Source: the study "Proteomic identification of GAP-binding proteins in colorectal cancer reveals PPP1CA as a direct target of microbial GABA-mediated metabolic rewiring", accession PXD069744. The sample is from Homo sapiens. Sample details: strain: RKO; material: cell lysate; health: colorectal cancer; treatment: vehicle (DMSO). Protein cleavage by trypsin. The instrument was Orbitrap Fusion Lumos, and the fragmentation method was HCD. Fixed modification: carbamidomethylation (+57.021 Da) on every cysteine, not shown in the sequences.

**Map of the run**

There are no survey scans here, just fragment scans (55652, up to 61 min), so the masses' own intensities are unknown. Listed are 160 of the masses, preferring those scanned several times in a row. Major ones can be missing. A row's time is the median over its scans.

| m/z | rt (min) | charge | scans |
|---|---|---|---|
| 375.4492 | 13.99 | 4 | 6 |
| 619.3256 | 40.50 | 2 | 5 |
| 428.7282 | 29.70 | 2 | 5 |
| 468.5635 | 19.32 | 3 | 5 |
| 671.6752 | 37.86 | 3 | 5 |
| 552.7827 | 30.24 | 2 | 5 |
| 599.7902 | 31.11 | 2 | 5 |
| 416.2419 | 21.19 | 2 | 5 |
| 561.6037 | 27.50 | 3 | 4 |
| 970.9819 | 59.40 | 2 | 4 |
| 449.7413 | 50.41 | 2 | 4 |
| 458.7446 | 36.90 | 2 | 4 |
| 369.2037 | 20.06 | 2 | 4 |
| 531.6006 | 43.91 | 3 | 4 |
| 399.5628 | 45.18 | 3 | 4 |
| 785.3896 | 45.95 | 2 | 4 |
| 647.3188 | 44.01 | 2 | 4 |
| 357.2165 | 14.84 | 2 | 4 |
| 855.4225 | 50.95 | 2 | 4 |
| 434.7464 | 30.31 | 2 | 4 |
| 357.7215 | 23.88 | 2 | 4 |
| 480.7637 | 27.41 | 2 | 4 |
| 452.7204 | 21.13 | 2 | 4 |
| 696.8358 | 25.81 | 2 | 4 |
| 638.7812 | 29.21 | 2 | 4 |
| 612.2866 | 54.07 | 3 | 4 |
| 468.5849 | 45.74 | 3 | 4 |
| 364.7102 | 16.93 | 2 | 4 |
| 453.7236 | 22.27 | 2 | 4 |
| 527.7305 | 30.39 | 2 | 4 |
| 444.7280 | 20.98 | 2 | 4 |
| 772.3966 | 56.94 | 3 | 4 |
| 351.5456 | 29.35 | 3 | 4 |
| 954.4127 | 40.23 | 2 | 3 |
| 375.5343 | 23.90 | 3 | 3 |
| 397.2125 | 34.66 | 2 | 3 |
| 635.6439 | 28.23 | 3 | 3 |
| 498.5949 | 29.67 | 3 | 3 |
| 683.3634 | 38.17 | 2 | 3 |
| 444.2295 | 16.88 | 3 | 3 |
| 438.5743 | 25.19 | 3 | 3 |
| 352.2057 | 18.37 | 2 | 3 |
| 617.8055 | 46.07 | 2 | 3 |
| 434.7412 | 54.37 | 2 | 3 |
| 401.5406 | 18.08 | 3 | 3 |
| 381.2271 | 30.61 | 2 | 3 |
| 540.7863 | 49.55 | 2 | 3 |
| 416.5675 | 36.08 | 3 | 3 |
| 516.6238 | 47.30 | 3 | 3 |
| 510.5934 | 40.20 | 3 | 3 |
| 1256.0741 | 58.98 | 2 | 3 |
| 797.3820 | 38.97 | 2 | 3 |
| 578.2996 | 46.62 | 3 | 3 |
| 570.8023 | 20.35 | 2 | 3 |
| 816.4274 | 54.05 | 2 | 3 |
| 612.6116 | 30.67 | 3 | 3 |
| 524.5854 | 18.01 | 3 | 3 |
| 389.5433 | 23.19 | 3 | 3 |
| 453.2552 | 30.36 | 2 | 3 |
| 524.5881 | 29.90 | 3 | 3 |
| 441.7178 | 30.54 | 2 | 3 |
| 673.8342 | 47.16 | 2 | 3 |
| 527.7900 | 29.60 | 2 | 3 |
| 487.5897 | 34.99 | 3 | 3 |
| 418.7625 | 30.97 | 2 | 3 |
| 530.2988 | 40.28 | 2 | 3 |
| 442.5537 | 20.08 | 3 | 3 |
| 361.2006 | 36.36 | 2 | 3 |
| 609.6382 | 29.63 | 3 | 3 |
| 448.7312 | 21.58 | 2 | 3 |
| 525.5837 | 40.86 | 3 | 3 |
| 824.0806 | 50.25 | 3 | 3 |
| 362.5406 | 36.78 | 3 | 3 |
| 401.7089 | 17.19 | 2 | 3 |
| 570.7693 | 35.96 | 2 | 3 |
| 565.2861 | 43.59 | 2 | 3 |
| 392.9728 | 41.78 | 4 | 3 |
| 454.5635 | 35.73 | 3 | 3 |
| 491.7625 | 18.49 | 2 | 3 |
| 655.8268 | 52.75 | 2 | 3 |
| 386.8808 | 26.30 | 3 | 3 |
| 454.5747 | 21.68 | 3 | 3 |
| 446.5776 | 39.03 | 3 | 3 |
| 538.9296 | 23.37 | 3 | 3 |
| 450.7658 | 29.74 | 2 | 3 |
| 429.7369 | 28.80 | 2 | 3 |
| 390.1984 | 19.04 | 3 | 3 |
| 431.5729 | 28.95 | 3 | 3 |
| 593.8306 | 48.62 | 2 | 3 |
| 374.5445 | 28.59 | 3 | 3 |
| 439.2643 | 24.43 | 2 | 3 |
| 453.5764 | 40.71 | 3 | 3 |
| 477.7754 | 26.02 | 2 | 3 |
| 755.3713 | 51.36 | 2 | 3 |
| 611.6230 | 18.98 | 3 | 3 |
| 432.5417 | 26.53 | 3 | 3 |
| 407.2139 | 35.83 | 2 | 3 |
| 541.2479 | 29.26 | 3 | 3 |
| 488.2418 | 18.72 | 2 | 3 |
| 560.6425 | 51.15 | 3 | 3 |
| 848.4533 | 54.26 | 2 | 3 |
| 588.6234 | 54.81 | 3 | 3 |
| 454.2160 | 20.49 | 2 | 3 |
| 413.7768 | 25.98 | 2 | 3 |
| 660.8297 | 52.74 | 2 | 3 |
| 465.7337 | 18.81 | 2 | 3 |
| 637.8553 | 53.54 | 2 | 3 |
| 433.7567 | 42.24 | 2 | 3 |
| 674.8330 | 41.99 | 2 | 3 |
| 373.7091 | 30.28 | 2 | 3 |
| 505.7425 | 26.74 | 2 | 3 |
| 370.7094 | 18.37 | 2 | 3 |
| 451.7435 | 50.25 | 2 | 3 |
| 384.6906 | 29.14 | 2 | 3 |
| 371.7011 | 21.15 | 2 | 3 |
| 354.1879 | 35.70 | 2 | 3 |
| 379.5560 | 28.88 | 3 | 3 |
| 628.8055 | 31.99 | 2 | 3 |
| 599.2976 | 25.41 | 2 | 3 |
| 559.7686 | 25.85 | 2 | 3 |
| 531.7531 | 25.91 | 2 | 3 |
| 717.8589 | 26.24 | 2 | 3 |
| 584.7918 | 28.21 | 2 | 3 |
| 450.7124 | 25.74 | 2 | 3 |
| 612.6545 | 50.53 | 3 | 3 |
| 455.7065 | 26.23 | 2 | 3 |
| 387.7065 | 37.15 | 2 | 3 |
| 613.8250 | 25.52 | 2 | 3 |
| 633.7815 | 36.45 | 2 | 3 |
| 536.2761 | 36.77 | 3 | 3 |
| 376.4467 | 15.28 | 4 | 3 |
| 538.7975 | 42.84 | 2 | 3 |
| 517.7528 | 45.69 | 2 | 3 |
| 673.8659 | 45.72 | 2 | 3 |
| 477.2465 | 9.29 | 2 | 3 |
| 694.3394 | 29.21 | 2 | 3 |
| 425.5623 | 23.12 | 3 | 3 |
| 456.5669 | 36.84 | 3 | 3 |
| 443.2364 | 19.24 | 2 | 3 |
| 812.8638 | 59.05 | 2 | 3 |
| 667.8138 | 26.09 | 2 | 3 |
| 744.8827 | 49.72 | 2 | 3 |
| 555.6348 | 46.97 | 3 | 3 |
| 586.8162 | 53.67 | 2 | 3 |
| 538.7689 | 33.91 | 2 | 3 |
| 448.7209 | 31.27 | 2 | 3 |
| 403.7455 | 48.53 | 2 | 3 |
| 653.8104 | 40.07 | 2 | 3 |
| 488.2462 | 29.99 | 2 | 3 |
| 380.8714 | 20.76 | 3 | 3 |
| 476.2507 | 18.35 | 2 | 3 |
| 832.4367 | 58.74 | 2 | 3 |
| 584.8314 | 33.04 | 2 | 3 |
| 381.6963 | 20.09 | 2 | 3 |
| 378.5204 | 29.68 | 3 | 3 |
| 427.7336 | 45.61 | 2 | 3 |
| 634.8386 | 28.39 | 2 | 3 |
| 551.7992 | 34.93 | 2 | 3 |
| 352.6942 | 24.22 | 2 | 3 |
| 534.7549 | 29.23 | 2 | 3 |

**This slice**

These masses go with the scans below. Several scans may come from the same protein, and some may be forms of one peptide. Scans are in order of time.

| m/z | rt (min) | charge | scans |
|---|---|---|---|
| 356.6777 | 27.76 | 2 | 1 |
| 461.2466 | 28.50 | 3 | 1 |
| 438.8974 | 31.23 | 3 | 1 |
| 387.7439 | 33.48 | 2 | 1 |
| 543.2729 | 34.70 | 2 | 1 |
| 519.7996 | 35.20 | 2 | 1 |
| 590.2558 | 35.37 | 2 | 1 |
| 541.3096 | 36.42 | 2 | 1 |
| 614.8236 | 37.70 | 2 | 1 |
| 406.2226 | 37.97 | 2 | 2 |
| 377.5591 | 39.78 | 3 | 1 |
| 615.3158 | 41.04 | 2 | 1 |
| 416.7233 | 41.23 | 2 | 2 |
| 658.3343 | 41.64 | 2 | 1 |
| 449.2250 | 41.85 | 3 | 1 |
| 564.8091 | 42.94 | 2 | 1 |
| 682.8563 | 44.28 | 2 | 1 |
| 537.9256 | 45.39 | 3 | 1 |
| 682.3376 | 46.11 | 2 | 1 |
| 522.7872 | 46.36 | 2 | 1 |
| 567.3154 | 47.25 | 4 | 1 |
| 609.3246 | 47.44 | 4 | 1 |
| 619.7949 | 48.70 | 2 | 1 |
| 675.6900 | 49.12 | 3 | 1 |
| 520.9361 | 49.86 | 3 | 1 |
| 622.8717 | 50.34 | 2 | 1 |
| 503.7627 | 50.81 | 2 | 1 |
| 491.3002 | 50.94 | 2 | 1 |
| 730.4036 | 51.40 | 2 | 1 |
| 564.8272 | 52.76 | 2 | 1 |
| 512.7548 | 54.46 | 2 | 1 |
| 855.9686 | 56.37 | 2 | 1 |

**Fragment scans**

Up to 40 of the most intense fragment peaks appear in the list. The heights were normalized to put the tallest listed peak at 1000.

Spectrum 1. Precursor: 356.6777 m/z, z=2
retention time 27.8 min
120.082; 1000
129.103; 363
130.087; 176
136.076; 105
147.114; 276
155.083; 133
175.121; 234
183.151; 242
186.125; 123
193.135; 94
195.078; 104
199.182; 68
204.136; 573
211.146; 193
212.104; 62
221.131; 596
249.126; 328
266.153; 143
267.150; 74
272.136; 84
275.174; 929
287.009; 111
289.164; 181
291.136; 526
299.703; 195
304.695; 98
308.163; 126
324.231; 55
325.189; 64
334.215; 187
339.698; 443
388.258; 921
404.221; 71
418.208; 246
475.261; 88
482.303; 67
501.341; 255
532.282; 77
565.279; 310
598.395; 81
Peak identities: -
Sequences that fit: no reliable match

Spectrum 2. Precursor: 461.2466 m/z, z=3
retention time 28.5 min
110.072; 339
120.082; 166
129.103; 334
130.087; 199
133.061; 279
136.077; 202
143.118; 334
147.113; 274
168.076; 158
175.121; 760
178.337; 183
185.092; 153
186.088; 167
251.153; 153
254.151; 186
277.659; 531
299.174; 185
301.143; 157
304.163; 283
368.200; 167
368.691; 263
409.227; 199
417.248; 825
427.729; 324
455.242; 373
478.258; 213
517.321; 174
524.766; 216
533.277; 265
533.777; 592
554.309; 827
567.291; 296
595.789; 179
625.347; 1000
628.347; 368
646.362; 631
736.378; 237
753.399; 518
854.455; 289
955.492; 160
Peak identities: y(1) +R = 175.121, y(2) +E = 304.163, y(3) +L = 417.248, y(4) +H = 554.309, y(4)++ = 277.659, y(5) +A = 625.347, y(6) +Q = 753.399, y(7) +T = 854.455, y(7)++ = 427.729, y(8) +T = 955.492, y(8)++ = 478.258, b(2) +QG = 186.088, b(3) +L = 299.174, y(6)-NH3 = 736.378, y(6)-H2O++ = 368.200, y(6)-NH3++ = 368.691, y(9)-H2O++ = 533.277, y(9)-NH3++ = 533.777, b(2)-H2O = 168.076, b(4)-H2O = 409.227, b(11)-NH3++ = 595.789, precursor-H2O+++ = 455.242, internal HL = 251.153, immonium H = 110.072
Sequences that fit:
1) QGLQTTQAHLER (0.99)

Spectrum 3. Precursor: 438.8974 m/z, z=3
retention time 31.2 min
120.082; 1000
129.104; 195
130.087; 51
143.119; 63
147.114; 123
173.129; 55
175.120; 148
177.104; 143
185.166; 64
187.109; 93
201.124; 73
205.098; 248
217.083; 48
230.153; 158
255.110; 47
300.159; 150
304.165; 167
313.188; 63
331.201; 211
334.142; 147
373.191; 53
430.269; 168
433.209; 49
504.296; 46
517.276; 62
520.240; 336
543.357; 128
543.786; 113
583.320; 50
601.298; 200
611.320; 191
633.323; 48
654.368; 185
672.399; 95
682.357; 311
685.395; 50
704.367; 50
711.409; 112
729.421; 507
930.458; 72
Peak identities: y(1) +R = 175.120, y(2) +E = 304.165, y(3) +E = 433.209, y(4) +S = 520.240, y(5) +I = 633.323, y(6) +A = 704.367, y(8) +PE = 930.458, y(9)++ +R = 543.786, y(10)++ +D = 601.298, b(5) = 611.320, b(6) +A = 682.357, a(2) = 201.124, a(5) = 583.320
Sequences that fit:
1) IDRPEAISEER (0.99)

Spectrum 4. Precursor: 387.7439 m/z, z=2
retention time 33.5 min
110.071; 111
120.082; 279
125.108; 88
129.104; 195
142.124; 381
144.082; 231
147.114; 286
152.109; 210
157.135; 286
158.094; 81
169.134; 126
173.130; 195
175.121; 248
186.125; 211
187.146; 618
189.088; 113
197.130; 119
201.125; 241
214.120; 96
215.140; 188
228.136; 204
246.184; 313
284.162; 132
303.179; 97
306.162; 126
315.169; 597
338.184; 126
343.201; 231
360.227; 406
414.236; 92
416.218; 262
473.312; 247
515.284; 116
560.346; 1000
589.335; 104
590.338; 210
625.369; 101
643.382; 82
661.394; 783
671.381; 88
Peak identities: y(1) +K = 147.114, y(2) +V = 246.184, y(3) +N = 360.227, y(4) +L = 473.312, y(5) +S = 560.346, y(6) +T = 661.394, b(2) +LT = 215.140, y(1)-H2O = 129.104, y(3)-NH3 = 343.201, y(6)-H2O = 643.382, b(2)-H2O = 197.130, b(3)-H2O = 284.162, a(2) = 187.146, internal SL-CO = 173.130, internal NV-CO = 186.125, internal TS = 189.088, internal SL = 201.125, internal NV = 214.120, internal LN = 228.136, internal SLN = 315.169, internal SLNV = 414.236, internal TSLN = 416.218
Sequences that fit:
1) LTSLNVK (0.98)

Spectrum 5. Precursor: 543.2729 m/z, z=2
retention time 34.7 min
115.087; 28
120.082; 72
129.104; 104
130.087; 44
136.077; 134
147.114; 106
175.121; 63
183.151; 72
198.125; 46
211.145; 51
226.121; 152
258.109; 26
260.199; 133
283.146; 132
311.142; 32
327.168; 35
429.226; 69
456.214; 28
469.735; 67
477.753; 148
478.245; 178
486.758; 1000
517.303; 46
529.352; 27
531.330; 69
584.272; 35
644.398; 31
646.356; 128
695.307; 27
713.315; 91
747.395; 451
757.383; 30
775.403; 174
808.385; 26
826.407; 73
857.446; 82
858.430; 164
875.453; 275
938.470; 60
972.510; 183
Peak identities: y(1) +R = 175.121, y(4) +LKD = 531.330, y(5) +D = 646.356, y(6) +Q[Deamidated] = 775.403, y(7) +Y = 938.470, y(7)++ = 469.735, b(2) +FY = 311.142, b(7)++ = 456.214, y(6)-H2O = 757.383, a(2) = 283.146, immonium F = 120.082, immonium Y = 136.077
Sequences that fit:
1) FYQ[Deamidated]DLKDR (0.99)

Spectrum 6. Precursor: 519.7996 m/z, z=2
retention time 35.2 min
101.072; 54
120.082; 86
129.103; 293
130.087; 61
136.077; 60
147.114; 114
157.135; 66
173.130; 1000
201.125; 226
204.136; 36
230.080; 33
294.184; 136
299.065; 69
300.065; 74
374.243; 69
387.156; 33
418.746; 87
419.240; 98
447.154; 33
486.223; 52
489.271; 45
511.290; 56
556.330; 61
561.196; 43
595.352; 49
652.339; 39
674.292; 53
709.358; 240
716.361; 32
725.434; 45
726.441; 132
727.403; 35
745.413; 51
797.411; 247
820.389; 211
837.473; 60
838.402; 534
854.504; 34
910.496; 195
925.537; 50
Peak identities: y(1) +K = 147.114, y(7) = 797.411, y(8) +I = 910.496, y(1)-H2O = 129.103, y(1)-NH3 = 130.087, precursor-NH3++ = 511.290, immonium Y = 136.077
Sequences that fit:
1) KITSEYGLK (0.65)
2) KIHAQWQK (0.05)
The evidence is split between these peptides.

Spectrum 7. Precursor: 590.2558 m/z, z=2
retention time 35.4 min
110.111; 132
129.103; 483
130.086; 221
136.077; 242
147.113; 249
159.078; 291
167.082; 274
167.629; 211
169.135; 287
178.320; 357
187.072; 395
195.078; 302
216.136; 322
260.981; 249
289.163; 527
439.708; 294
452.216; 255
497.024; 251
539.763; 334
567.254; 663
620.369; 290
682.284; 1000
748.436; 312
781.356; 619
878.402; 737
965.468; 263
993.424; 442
Peak identities: -
Sequences that fit: unknown

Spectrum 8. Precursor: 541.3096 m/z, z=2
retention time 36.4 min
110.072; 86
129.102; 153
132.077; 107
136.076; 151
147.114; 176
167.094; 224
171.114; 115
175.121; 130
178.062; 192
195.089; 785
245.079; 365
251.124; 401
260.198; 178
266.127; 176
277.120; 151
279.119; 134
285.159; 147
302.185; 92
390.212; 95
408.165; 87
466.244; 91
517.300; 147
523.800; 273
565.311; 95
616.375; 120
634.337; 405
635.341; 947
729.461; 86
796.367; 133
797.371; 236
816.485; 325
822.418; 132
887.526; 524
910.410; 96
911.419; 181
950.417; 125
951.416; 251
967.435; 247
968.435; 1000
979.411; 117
Peak identities: y(1) +K = 147.114, y(2) +L = 260.198, y(4) +QE = 517.300, y(5) +V = 616.375, y(6) +L = 729.461, y(7) +S = 816.485, y(8) +A = 887.526, b(2) +GH = 195.089, b(3) +A = 266.127, b(5) +SL = 466.244, b(6) +V = 565.311, b(8) +QE = 822.418, y(1)-H2O = 129.102, a(2) = 167.094, immonium H = 110.072
Sequences that fit:
1) GHASLVQELK (0.99)

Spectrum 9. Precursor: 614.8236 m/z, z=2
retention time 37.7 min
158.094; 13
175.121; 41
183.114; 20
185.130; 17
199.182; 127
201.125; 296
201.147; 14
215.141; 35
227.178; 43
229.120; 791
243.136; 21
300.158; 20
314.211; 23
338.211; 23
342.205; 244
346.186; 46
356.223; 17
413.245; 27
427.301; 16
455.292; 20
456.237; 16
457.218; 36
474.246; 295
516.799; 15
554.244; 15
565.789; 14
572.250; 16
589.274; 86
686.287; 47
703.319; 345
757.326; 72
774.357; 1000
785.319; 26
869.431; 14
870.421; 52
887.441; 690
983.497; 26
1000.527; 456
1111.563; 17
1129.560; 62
Peak identities: y(1) +R = 175.121, y(3) +GN = 346.186, y(4) +Q = 474.246, y(5) +D = 589.274, y(6) +N = 703.319, y(7) +A = 774.357, y(8) +I = 887.441, y(9) +I = 1000.527, b(2) +VE = 229.120, b(3) +I = 342.205, b(4) +I = 455.292, y(1)-NH3 = 158.094, y(4)-H2O = 456.237, y(4)-NH3 = 457.218, y(5)-NH3 = 572.250, y(6)-NH3 = 686.287, y(7)-NH3 = 757.326, y(8)-H2O = 869.431, y(8)-NH3 = 870.421, y(9)-NH3 = 983.497, y(10)-H2O = 1111.563, a(2) = 201.125, a(3) = 314.211, internal IA = 185.130, internal II-CO = 199.182, internal EI-CO = 215.141, internal II = 227.178, internal EI = 243.136, internal EII-H2O = 338.211, internal EII = 356.223
Sequences that fit:
1) VEIIANDQGNR (0.70)
2) VEILANDQGNR (0.25)
These differ only by I and L, which have the same mass.

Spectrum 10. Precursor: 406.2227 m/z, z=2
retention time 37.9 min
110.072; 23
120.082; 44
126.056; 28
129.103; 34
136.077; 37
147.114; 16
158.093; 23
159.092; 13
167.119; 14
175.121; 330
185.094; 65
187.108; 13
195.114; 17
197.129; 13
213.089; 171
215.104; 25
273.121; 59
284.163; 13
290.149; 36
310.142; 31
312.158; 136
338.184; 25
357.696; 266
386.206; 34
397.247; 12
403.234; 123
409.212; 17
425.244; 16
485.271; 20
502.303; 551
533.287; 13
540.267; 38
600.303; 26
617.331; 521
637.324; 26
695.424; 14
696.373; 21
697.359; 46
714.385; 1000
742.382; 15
Peak identities: y(1) +R = 175.121, y(2) +D = 290.149, y(3) +L = 403.234, y(4) +V = 502.303, y(5) +D = 617.331, y(6) +P = 714.385, y(6)++ = 357.696, b(2) +PP = 195.114, b(3) +D = 310.142, b(4) +V = 409.212, b(6) +LD = 637.324, y(1)-NH3 = 158.093, y(2)-NH3 = 273.121, y(3)-NH3 = 386.206, y(5)-NH3 = 600.303, y(6)-H2O = 696.373, y(6)-NH3 = 697.359, a(2) = 167.119, internal PD-CO = 185.094, internal DV-CO = 187.108, internal PD = 213.089, internal DV = 215.104, internal PDV = 312.158, internal PDVL = 425.244
Sequences that fit:
1) PPDVLDR (0.99)

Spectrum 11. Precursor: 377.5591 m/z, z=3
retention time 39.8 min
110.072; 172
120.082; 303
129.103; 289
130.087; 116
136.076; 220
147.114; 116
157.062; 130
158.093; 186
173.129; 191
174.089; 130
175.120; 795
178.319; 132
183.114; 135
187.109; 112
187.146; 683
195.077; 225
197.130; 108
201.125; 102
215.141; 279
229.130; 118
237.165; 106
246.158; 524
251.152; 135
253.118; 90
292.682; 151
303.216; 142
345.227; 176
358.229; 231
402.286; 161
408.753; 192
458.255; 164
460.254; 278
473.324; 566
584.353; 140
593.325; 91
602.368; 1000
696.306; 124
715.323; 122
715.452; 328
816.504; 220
Peak identities: y(1) +R = 175.120, y(2) +K = 303.216, y(3) +V = 402.286, y(4) +A = 473.324, y(4)++ = 237.165, y(5) +E = 602.368, y(6) +L = 715.452, y(6)++ = 358.229, y(7) +T = 816.504, y(7)++ = 408.753, y(1)-NH3 = 158.093, y(5)-H2O = 584.353, y(5)-H2O++ = 292.682, a(2) = 174.089, internal SL-CO = 173.129, internal SL-H2O = 183.114, internal LT-CO = 187.146, internal LT-H2O = 197.130, internal SL = 201.125, internal LT = 215.141
Sequences that fit:
1) NSLTLEAVKR (0.99)

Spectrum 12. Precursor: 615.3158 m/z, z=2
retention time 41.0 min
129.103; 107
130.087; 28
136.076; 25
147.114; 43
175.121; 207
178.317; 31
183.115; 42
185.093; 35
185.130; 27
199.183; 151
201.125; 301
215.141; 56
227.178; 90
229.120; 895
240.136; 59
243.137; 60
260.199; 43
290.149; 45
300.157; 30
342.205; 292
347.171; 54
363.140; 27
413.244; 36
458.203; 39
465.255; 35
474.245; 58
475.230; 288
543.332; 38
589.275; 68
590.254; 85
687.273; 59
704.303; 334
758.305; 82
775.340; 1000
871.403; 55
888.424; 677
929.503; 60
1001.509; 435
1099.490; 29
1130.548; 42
Peak identities: y(1) +R = 175.121, y(2) +N[Deamidated] = 290.149, y(3) +G = 347.171, y(4) +Q = 475.230, y(5) +D = 590.254, y(6) +N = 704.303, y(7) +A = 775.340, y(8) +I = 888.424, y(9) +I = 1001.509, y(10) +E = 1130.548, b(2) +VE = 229.120, b(3) +I = 342.205, y(4)-NH3 = 458.203, y(6)-NH3 = 687.273, y(7)-NH3 = 758.305, y(8)-NH3 = 871.403, a(2) = 201.125, internal IA = 185.130, internal II-CO = 199.183, internal EI-CO = 215.141, internal II = 227.178, internal EI = 243.137
Sequences that fit:
1) VEIIANDQGN[Deamidated]R (0.50)
2) VEILANDQGN[Deamidated]R (0.50)
These differ only by I and L, which have the same mass.

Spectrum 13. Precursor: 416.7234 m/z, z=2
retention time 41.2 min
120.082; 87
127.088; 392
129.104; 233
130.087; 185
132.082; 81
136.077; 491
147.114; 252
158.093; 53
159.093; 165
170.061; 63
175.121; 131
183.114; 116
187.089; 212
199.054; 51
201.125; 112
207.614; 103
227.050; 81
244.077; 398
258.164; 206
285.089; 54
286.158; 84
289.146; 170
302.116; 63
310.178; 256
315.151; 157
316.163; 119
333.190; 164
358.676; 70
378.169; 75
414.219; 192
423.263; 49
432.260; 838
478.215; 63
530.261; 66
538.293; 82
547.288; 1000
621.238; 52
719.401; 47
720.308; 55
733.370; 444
Peak identities: y(1) +R = 175.121, y(3) +GT = 333.190, y(4) +V = 432.260, y(5) +D = 547.288, y(6) +W = 733.370, b(2) +VW = 286.158, y(1)-NH3 = 158.093, y(3)-NH3 = 316.163, y(5)-NH3 = 530.261, y(6)-NH3++ = 358.676, a(2) = 258.164, internal WD = 302.116, immonium W = 159.093
Sequences that fit:
1) VWDVGTR (0.99)

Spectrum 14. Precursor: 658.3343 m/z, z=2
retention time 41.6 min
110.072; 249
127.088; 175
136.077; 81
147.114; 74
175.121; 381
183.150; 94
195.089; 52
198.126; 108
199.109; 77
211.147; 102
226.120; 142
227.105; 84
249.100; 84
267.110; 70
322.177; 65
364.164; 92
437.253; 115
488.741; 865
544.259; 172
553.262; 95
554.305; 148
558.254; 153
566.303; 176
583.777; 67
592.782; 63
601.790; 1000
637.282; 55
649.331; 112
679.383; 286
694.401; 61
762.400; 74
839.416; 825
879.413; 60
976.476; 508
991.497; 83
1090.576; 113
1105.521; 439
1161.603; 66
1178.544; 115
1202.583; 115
Peak identities: y(1) +R = 175.121, y(3) +YV = 437.253, y(4) +E = 566.303, y(5) +I = 679.383, y(6) +C = 839.416, y(7) +H = 976.476, y(7)++ = 488.741, y(8) +E = 1105.521, y(8)++ = 553.262, y(9) +P = 1202.583, y(9)++ = 601.790, b(2) +LP = 211.147, b(5) +EHC = 637.282, b(7) +IE = 879.413, y(8)-H2O++ = 544.259, y(9)-H2O++ = 592.782, b(3)-H2O = 322.177, a(2) = 183.150, precursor-H2O++ = 649.331, internal PE-CO = 199.109, internal PE = 227.105, internal EH-H2O = 249.100, internal EH = 267.110, internal PEH = 364.164, immonium H = 110.072, immonium Y = 136.077
Sequences that fit:
1) LPEHCIEYVR (0.99)

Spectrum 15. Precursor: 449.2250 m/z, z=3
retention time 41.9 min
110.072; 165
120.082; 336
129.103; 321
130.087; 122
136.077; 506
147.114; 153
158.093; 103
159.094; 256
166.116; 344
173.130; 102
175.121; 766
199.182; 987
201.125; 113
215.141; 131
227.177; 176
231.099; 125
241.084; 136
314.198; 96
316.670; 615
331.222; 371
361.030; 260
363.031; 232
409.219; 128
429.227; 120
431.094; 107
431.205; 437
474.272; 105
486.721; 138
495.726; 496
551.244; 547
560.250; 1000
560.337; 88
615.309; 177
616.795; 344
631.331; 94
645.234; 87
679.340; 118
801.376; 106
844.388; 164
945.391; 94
Peak identities: y(1) +R = 175.121, y(2) +R = 331.222, y(2)++ = 166.116, y(4)++ +WD = 316.670, y(7)++ +GGD = 431.205, y(8)++ +E = 495.726, y(9)++ +E = 560.250, y(10)++ +I = 616.795, b(2) +LI = 227.177, y(1)-NH3 = 158.093, y(2)-NH3 = 314.198, y(3)-NH3 = 429.227, y(4)-NH3 = 615.309, y(8)-H2O++ = 486.721, y(9)-H2O++ = 551.244, a(2) = 199.182, immonium W = 159.094
Sequences that fit:
1) LIEEGGDWDRR (0.99)

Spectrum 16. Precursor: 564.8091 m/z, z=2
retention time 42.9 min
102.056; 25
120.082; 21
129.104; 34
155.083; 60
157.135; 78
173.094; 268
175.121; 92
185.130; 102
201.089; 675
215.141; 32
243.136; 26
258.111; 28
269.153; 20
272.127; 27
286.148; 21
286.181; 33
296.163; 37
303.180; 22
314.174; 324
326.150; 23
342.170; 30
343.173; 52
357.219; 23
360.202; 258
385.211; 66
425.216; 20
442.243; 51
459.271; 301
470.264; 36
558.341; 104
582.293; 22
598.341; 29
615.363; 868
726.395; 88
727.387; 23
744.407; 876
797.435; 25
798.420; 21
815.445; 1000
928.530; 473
Peak identities: y(1) +R = 175.121, y(6) = 558.341, y(8) +EQ = 815.445, y(9) +L = 928.530, b(2) +AQ[Deamidated] = 201.089, b(3) +L = 314.174, y(8)-H2O = 797.435, y(8)-NH3 = 798.420, b(3)-H2O = 296.163, a(2) = 173.094, a(3) = 286.181, internal Q[Deamidated]L-CO = 215.141, internal Q[Deamidated]L = 243.136, internal EQ = 258.111, immonium E = 102.056
Sequences that fit:
1) AQ[Deamidated]LEQGGVGIR (0.70)

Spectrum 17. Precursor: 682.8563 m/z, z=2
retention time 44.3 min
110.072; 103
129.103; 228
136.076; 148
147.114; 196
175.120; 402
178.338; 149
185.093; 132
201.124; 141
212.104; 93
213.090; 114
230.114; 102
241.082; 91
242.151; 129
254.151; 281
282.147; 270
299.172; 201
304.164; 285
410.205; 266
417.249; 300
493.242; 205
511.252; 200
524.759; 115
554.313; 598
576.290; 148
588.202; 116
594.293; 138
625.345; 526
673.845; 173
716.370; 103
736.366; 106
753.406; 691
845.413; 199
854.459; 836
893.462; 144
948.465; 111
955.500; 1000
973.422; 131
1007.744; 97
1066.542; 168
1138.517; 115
Compared with scan 2, the neutral mass is about 17.02 Da lighter. Recurring here: scan 2's y(1), y(2), y(3), y(4), y(5), y(6), y(7) and y(8). Shifted by that mass: that scan's b(3) to 282.147.
Peak identities: y(1) +R = 175.120, y(2) +E = 304.164, y(3) +L = 417.249, y(4) +H = 554.313, y(5) +A = 625.345, y(6) +Q = 753.406, y(7) +T = 854.459, y(8) +T = 955.500, b(3) +[Gln->pyro-Glu]-QGL = 282.147, b(4) +Q = 410.205, b(5) +T = 511.252, b(9) = 948.465, y(9)-NH3 = 1066.542, b(5)-H2O = 493.242, b(6)-H2O = 594.293, a(3) = 254.151, precursor-H2O++ = 673.845, internal QT-H2O = 212.104, internal QT = 230.114, internal LQ = 242.151, internal GLQ = 299.172, immonium H = 110.072
Sequences that fit:
1) [Gln->pyro-Glu]-QGLQTTQAHLER (0.99)

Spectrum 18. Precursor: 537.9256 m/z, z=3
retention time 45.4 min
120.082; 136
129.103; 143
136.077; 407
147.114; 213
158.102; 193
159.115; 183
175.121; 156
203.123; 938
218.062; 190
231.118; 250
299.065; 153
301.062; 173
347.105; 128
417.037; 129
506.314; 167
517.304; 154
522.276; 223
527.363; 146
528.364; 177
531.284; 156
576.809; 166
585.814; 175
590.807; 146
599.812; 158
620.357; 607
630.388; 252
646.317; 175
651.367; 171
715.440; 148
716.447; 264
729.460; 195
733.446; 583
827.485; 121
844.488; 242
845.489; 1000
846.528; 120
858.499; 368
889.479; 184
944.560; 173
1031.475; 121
Peak identities: y(1) +K = 147.114, y(1)-H2O = 129.103, immonium F = 120.082, immonium Y = 136.077
Sequences that fit:
1) ASYFICHDQETIK (0.60)

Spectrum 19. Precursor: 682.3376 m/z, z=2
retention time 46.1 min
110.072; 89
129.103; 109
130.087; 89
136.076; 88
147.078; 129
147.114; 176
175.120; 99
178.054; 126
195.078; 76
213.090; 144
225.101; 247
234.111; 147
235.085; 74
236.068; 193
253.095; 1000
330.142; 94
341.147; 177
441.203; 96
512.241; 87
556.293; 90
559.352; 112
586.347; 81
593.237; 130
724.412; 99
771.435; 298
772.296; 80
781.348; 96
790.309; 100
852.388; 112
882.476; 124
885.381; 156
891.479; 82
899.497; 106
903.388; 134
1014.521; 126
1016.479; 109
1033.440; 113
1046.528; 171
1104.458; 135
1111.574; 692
Peak identities: y(1) +K = 147.114, y(5) = 559.352, y(7) +PD = 771.435, y(8) +Q = 899.497, y(9) +D = 1014.521, y(10) +P = 1111.574, y(10)++ = 556.293, b(2) +DH = 253.095, b(5) +PDQ = 593.237, b(9) = 1033.440, b(10) +A = 1104.458, y(1)-H2O = 129.103, y(1)-NH3 = 130.087, y(8)-NH3 = 882.476, b(2)-H2O = 235.085, a(2) = 225.101, internal PD = 213.090, internal PDQ = 341.147, internal PDLD = 441.203, internal PDLDA = 512.241, immonium H = 110.072
Sequences that fit:
1) DHPDQPDLDAIK (0.99)

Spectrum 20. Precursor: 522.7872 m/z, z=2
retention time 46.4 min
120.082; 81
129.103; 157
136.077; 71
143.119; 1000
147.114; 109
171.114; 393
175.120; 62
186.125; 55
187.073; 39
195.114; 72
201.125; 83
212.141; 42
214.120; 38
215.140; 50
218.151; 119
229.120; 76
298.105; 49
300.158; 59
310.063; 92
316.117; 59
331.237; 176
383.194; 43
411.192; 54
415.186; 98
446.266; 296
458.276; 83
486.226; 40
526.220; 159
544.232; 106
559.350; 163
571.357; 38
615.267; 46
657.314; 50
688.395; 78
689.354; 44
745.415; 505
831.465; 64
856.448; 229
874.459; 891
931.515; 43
Peak identities: y(1) +K = 147.114, y(2) +A = 218.151, y(3) +L = 331.237, y(4) +D = 446.266, y(5) +I = 559.350, y(6) +E = 688.395, y(7) +G = 745.415, y(8) +E = 874.459, b(2) +AV = 171.114, b(3) +E = 300.158, b(5) +GE = 486.226, y(1)-H2O = 129.103, y(2)-NH3 = 201.125, y(8)-H2O = 856.448, a(2) = 143.119, internal EG = 187.073, internal VE = 229.120, internal EGE-H2O = 298.105, internal EGE = 316.117, internal VEGE = 415.186
Sequences that fit:
1) AVEGEIDLAK (0.99)

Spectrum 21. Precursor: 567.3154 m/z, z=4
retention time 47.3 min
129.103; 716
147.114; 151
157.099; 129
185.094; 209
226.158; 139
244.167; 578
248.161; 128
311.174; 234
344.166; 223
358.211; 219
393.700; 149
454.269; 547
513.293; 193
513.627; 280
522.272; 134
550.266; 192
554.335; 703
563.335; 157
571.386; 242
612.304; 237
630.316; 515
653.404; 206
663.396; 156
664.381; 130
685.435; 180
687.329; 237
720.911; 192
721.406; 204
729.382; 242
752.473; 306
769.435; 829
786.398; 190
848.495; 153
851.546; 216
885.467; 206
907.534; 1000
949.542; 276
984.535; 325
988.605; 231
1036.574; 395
Peak identities: y(1) +K = 147.114, y(2) +P = 244.167, y(3) +N = 358.211, y(5) +PV = 554.335, y(6) +V = 653.404, y(7) +V = 752.473, y(8) +V = 851.546, y(9) +H = 988.605, y(10)++ +H = 563.335, y(12)++ +TV = 663.396, y(13)++ +D = 720.911, y(14)++ +P = 769.435, y(14)+++ = 513.293, b(6) = 630.316, b(7) +V = 729.382, y(1)-H2O = 129.103, y(2)-H2O = 226.158, b(6)-H2O = 612.304, internal PVN = 311.174, internal PDTVH = 550.266, internal PDTVHH = 687.329, y(14)+++ iso1 = 513.627, y(13)++ iso1 = 721.406
Sequences that fit:
1) LKGEDSVPDTVHHVVVPVNPK (0.99)

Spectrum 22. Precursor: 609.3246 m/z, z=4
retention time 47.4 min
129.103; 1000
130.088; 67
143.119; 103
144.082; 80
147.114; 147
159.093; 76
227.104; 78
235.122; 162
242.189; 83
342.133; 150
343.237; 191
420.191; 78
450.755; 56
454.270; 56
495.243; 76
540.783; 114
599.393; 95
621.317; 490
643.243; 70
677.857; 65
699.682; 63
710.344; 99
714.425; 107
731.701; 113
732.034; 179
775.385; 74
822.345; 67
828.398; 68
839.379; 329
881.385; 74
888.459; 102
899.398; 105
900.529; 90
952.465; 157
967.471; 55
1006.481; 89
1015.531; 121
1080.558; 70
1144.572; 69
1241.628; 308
Peak identities: y(1) +K = 147.114, y(3) +PV = 343.237, y(5) +KQ = 599.393, y(6) +D = 714.425, y(7)++ +W = 450.755, y(8) +D = 1015.531, y(9) +E = 1144.572, y(10) +P = 1241.628, y(10)++ = 621.317, y(11)++ +L = 677.857, y(18)+++ = 731.701, b(2) +IK = 242.189, b(9) = 1080.558, b(9)++ = 540.783, y(1)-H2O = 129.103, y(1)-NH3 = 130.088, y(4)-NH3 = 454.270, internal PE = 227.104, internal PH = 235.122, internal PED = 342.133, internal PHLM[Oxidation] = 495.243, internal PEDWD = 643.243, immonium W = 159.093, y(18)+++ iso1 = 732.034
Sequences that fit:
1) IKPHLM[Oxidation]SQELPEDWDKQPVK (0.99)

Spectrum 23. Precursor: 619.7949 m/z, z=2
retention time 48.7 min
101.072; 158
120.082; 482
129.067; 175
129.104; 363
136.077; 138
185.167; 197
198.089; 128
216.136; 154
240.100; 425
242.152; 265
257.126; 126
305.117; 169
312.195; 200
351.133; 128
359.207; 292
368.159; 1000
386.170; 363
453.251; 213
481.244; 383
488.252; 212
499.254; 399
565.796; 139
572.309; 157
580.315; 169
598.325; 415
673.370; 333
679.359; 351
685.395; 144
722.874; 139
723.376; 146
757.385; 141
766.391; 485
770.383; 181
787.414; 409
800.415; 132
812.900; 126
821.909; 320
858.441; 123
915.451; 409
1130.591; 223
Peak identities: y(3) +PSR = 359.207, y(4) +E = 488.252, y(6) +GK = 673.370, y(7) +N = 787.414, b(2) +[Formyl]-EF = 305.117, y(7)-NH3 = 770.383, immonium F = 120.082
Sequences that fit:
1) [Formyl]-EFFNGKEPSR (0.60)

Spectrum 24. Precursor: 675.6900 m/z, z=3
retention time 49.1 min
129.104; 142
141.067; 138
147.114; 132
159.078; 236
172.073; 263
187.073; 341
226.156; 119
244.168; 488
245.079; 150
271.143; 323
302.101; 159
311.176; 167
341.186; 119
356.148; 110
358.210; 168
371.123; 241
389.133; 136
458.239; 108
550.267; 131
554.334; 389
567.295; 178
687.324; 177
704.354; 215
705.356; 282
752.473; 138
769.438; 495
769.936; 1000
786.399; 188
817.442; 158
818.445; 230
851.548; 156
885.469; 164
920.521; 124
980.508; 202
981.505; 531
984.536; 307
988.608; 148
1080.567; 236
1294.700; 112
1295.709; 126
Relative to scan 21, the neutral mass is about 241.18 Da lighter. The peaks in common include scan 21's y(1), y(2), y(3), y(5), y(7), y(8), y(9) and y(14)++. Moved by the same mass: that scan's b(6) to 389.133 (b(4) here).
Peak identities: y(1) +K = 147.114, y(2) +P = 244.168, y(3) +N = 358.210, y(5) +PV = 554.334, y(7) +VV = 752.473, y(8) +V = 851.548, y(9) +H = 988.608, y(14)++ = 769.438, y(18)++ = 984.536, b(2) +GE = 187.073, b(3) +D = 302.101, b(4) +S = 389.133, y(1)-H2O = 129.104, y(2)-H2O = 226.156, y(3)-NH3 = 341.186, b(4)-H2O = 371.123, a(2) = 159.078, internal PVN = 311.176, internal PDTVH = 550.267, internal PDTVHH = 687.324
Sequences that fit:
1) GEDSVPDTVHHVVVPVNPK (0.99)

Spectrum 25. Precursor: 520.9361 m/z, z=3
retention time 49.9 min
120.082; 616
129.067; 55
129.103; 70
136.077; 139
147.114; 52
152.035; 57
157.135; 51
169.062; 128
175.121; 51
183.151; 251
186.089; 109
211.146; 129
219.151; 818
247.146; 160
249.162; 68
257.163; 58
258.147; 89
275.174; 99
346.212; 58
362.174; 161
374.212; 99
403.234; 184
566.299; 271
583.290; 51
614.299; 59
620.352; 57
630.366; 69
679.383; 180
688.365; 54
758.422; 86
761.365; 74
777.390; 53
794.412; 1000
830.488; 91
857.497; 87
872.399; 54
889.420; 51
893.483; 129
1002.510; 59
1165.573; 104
Peak identities: y(5) = 614.299, y(6) +F = 761.365, y(7) +Q = 889.420, y(8) +I = 1002.510, y(9) +Y = 1165.573, y(9)++ = 583.290, y(11)++ +PI = 688.365, b(2) +GQ = 186.089, y(2)-H2O = 258.147, y(7)-NH3 = 872.399, b(2)-NH3 = 169.062, internal PIY = 374.212, immonium F = 120.082, immonium Y = 136.077
Sequences that fit:
1) GQPIYIQFSNHKE (0.99)

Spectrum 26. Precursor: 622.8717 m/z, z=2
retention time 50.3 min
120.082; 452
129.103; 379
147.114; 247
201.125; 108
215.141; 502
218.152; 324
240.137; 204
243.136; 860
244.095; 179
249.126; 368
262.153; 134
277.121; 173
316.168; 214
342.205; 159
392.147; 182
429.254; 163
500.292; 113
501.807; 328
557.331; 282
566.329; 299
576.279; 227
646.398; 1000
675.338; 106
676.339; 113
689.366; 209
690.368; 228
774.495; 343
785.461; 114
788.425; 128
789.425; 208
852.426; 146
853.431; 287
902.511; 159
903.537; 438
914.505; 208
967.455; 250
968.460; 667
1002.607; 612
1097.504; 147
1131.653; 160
Peak identities: y(1) +K = 147.114, y(2) +A = 218.152, y(6) = 646.398, y(7) +K = 774.495, y(8) +E = 903.537, y(9) +V = 1002.607, y(9)++ = 501.807, y(10) +E = 1131.653, y(10)++ = 566.329, b(2) +IE = 243.136, b(3) +V = 342.205, b(8) = 914.505, y(1)-H2O = 129.103, y(2)-NH3 = 201.125, a(2) = 215.141, internal PFA = 316.168, internal PFAI = 429.254, internal PFAIA = 500.292, immonium F = 120.082
Sequences that fit:
1) IEVEKPFAIAK (0.99)
Looks chimeric with: FEDYLNAESR (2+, m/z 622.29): y(2) = 262.153, b(2) = 277.121, b(3) = 392.147, y(5) = 576.279, y(6) = 689.366, y(7) = 852.426, y(8) = 967.455

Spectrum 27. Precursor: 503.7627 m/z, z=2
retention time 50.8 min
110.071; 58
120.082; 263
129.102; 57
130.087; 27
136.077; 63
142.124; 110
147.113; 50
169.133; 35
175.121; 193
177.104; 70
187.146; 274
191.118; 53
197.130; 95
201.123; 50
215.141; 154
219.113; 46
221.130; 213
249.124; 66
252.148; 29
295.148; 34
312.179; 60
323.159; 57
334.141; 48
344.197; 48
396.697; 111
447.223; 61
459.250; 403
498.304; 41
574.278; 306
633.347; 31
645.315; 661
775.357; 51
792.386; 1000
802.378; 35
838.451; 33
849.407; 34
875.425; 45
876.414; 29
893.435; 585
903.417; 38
Peak identities: y(1) +R = 175.121, y(2) +H = 312.179, y(3) +F = 459.250, y(4) +D = 574.278, y(5) +A = 645.315, y(5)++ = 323.159, y(6) +F = 792.386, y(6)++ = 396.697, y(7) +T = 893.435, y(7)++ = 447.223, b(2) +IT = 215.141, y(6)-NH3 = 775.357, y(7)-H2O = 875.425, y(7)-NH3 = 876.414, b(2)-H2O = 197.130, b(3)-H2O = 344.197, a(2) = 187.146, internal FA-CO = 191.118, internal FA = 219.113, internal TF-CO = 221.130, internal TF = 249.124, internal FAD = 334.141, immonium H = 110.071, immonium F = 120.082
Sequences that fit:
1) ITFADFHR (0.99)

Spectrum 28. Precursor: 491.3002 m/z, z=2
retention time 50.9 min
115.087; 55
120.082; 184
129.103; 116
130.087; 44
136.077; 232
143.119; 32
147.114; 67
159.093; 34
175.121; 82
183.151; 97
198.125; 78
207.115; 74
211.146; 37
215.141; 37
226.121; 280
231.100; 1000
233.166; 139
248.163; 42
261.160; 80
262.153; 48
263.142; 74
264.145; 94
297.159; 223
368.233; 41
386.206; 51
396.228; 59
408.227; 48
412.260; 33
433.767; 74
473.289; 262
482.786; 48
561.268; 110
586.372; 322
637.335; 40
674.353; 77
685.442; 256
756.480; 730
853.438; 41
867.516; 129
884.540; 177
Peak identities: y(1) +R = 175.121, y(4) +GLQ = 473.289, y(5) +L = 586.372, y(8) +LQG = 884.540, b(2) +PL = 211.146, b(4) +QG = 396.228, y(8)-NH3 = 867.516, a(2) = 183.151, a(4) = 368.233, precursor-NH3++ = 482.786, internal LQGL = 412.260
Sequences that fit:
1) PLQGLGLQR (0.95)

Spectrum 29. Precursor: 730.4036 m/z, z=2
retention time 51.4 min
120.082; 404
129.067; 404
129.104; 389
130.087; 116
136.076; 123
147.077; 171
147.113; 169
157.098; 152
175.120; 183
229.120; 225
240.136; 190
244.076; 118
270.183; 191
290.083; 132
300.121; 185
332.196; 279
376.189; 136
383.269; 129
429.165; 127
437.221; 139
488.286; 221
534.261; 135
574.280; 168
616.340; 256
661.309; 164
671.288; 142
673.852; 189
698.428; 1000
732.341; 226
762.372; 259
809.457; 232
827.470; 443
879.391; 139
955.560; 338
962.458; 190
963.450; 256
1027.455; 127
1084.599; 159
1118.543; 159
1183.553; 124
Peak identities: y(1) +K = 147.113, y(3) +NA = 332.196, y(5) +GV = 488.286, y(7) +PL = 698.428, y(8) +E = 827.470, y(9) +K = 955.560, y(10) +E = 1084.599, y(11)++ +F = 616.340, y(12)++ +D = 673.852, b(2) +ID = 229.120, b(3) +F = 376.189, b(6) +EKE = 762.372, y(1)-H2O = 129.104, y(1)-NH3 = 130.087, y(8)-H2O = 809.457, internal GV = 157.098, internal LGV = 270.183, internal FEKE = 534.261, immonium F = 120.082
Sequences that fit:
1) IDFEKEPLGVNAK (0.99)

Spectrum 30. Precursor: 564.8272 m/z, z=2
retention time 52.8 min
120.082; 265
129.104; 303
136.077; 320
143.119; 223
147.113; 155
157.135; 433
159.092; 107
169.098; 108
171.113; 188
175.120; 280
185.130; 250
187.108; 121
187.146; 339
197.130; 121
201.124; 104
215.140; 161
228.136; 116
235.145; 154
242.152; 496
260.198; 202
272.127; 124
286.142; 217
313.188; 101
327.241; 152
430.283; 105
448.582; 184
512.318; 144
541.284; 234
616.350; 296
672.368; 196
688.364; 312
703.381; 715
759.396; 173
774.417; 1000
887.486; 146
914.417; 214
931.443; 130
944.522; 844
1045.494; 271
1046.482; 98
Peak identities: y(1) +R = 175.120, y(4) +LAA = 430.283, y(6) +GE = 616.350, y(7) +S = 703.381, y(8) +A = 774.417, y(10) +GL = 944.522, b(2) +AL = 185.130, b(3) +G = 242.152, a(2) = 157.135, internal LG-CO = 143.119, internal LG = 171.113
Sequences that fit:
1) ALGLASGELAAR (0.99)

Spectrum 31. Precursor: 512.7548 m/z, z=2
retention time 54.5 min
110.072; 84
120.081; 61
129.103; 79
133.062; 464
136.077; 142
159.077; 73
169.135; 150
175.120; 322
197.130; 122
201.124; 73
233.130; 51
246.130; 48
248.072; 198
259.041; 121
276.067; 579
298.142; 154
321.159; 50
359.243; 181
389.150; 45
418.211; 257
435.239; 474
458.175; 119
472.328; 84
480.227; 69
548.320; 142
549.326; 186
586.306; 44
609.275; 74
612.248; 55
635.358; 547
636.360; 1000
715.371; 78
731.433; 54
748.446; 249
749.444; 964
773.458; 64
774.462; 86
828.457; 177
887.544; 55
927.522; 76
Peak identities: -
Sequences that fit: no reliable match

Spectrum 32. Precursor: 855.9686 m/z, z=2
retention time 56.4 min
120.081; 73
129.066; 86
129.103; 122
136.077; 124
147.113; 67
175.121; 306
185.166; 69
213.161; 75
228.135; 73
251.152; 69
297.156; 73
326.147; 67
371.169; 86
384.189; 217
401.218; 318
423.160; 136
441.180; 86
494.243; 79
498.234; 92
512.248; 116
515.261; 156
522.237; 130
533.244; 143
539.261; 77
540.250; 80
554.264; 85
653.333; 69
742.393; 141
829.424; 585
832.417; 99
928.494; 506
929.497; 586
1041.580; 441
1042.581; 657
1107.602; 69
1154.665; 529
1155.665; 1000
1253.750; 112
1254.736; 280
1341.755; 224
Peak identities: y(1) +R = 175.121, y(3) +PE = 401.218, y(4) +N = 515.261, y(6) +NL = 742.393, y(7) +S = 829.424, y(8) +V = 928.494, y(9) +L = 1041.580, y(10) +L = 1154.665, b(2) +AG = 129.066, b(5) +AGN = 371.169, y(3)-NH3 = 384.189, y(4)-NH3 = 498.234, b(6)-NH3 = 441.180, b(7)-H2O = 539.261, b(7)-NH3 = 540.250, b(8)-NH3 = 653.333, internal VL-CO = 185.166, internal VL = 213.161, internal NL = 228.135, y(8) iso1 = 929.497
Sequences that fit:
1) AGAGNSVLLVSNLNPER (0.99)

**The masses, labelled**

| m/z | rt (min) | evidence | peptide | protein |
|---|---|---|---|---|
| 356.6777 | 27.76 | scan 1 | no label | - |
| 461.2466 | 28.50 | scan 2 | QGLQTTQAHLER | GAPVD1 |
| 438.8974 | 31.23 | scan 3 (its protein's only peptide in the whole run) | IDRPEAISEER | SAR1B (rests on one peptide) |
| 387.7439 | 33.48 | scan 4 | LTSLNVK | PTBP1 (or a close relative) |
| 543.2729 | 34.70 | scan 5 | FYQ[Deamidated]DLKDR | MANF |
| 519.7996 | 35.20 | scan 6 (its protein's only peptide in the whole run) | KITSEYGLK (uncertain) | AK9, if the peptide is right (rests on one peptide) |
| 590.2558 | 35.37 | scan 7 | no label | - |
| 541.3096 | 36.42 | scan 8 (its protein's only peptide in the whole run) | GHASLVQELK | SDSL (rests on one peptide) |
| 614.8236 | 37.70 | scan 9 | VEIIANDQGNR (I or L uncertain) | HSPA5 (or a close relative) |
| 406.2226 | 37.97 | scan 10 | PPDVLDR | ILF3 (or a close relative) |
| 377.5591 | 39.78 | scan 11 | NSLTLEAVKR | PGM2 |
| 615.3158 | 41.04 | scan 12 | VEIIANDQGN[Deamidated]R (I or L uncertain) | HSPA5 (or a close relative) |
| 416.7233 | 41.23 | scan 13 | VWDVGTR | SKIC8 |
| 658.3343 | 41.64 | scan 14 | LPEHCIEYVR | UBA3 |
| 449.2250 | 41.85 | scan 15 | LIEEGGDWDRR | PSMD6 |
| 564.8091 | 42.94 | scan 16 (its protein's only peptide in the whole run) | AQ[Deamidated]LEQGGVGIR (uncertain) | CC2D1A, if the peptide is right (rests on one peptide) |
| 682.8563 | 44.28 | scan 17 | [Gln->pyro-Glu]-QGLQTTQAHLER | GAPVD1 |
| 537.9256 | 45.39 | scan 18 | ASYFICHDQETIK (uncertain) | PGM2, if the peptide is right |
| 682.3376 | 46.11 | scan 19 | DHPDQPDLDAIK | CELF1 |
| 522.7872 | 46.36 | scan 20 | AVEGEIDLAK | MCM5 |
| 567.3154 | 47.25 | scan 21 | LKGEDSVPDTVHHVVVPVNPK | DDX1 |
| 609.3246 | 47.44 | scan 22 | IKPHLM[Oxidation]SQELPEDWDKQPVK | P4HB |
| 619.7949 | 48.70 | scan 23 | [Formyl]-EFFNGKEPSR (uncertain) | HSPA5, if the peptide is right |
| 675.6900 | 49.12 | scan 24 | GEDSVPDTVHHVVVPVNPK | DDX1 |
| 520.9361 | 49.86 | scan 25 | GQPIYIQFSNHKE | PTBP1 |
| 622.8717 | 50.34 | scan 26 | IEVEKPFAIAK | PPIB |
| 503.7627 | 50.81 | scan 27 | ITFADFHR | LPCAT1 |
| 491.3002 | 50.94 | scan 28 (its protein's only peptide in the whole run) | PLQGLGLQR | ECE1 (rests on one peptide) |
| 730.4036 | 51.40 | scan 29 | IDFEKEPLGVNAK | ACO1 |
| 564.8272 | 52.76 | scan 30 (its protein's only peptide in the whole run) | ALGLASGELAAR | IRGQ (rests on one peptide) |
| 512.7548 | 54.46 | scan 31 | no label | - |
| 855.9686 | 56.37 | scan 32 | AGAGNSVLLVSNLNPER | PTBP1 |

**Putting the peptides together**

- Scans 4, 25 and 32: 3 peptides of Polypyrimidine tract-binding protein 1 (PTBP1, P26599). These scans cover residues 123-135, 260-266 and 358-374 of its 557 residues. 1 of the peptides could also come from a close relative.
- Scans 21 and 24: 2 peptides of ATP-dependent RNA helicase DDX1 (DDX1, Q92499). These scans cover residues 431-451 of its 740 residues.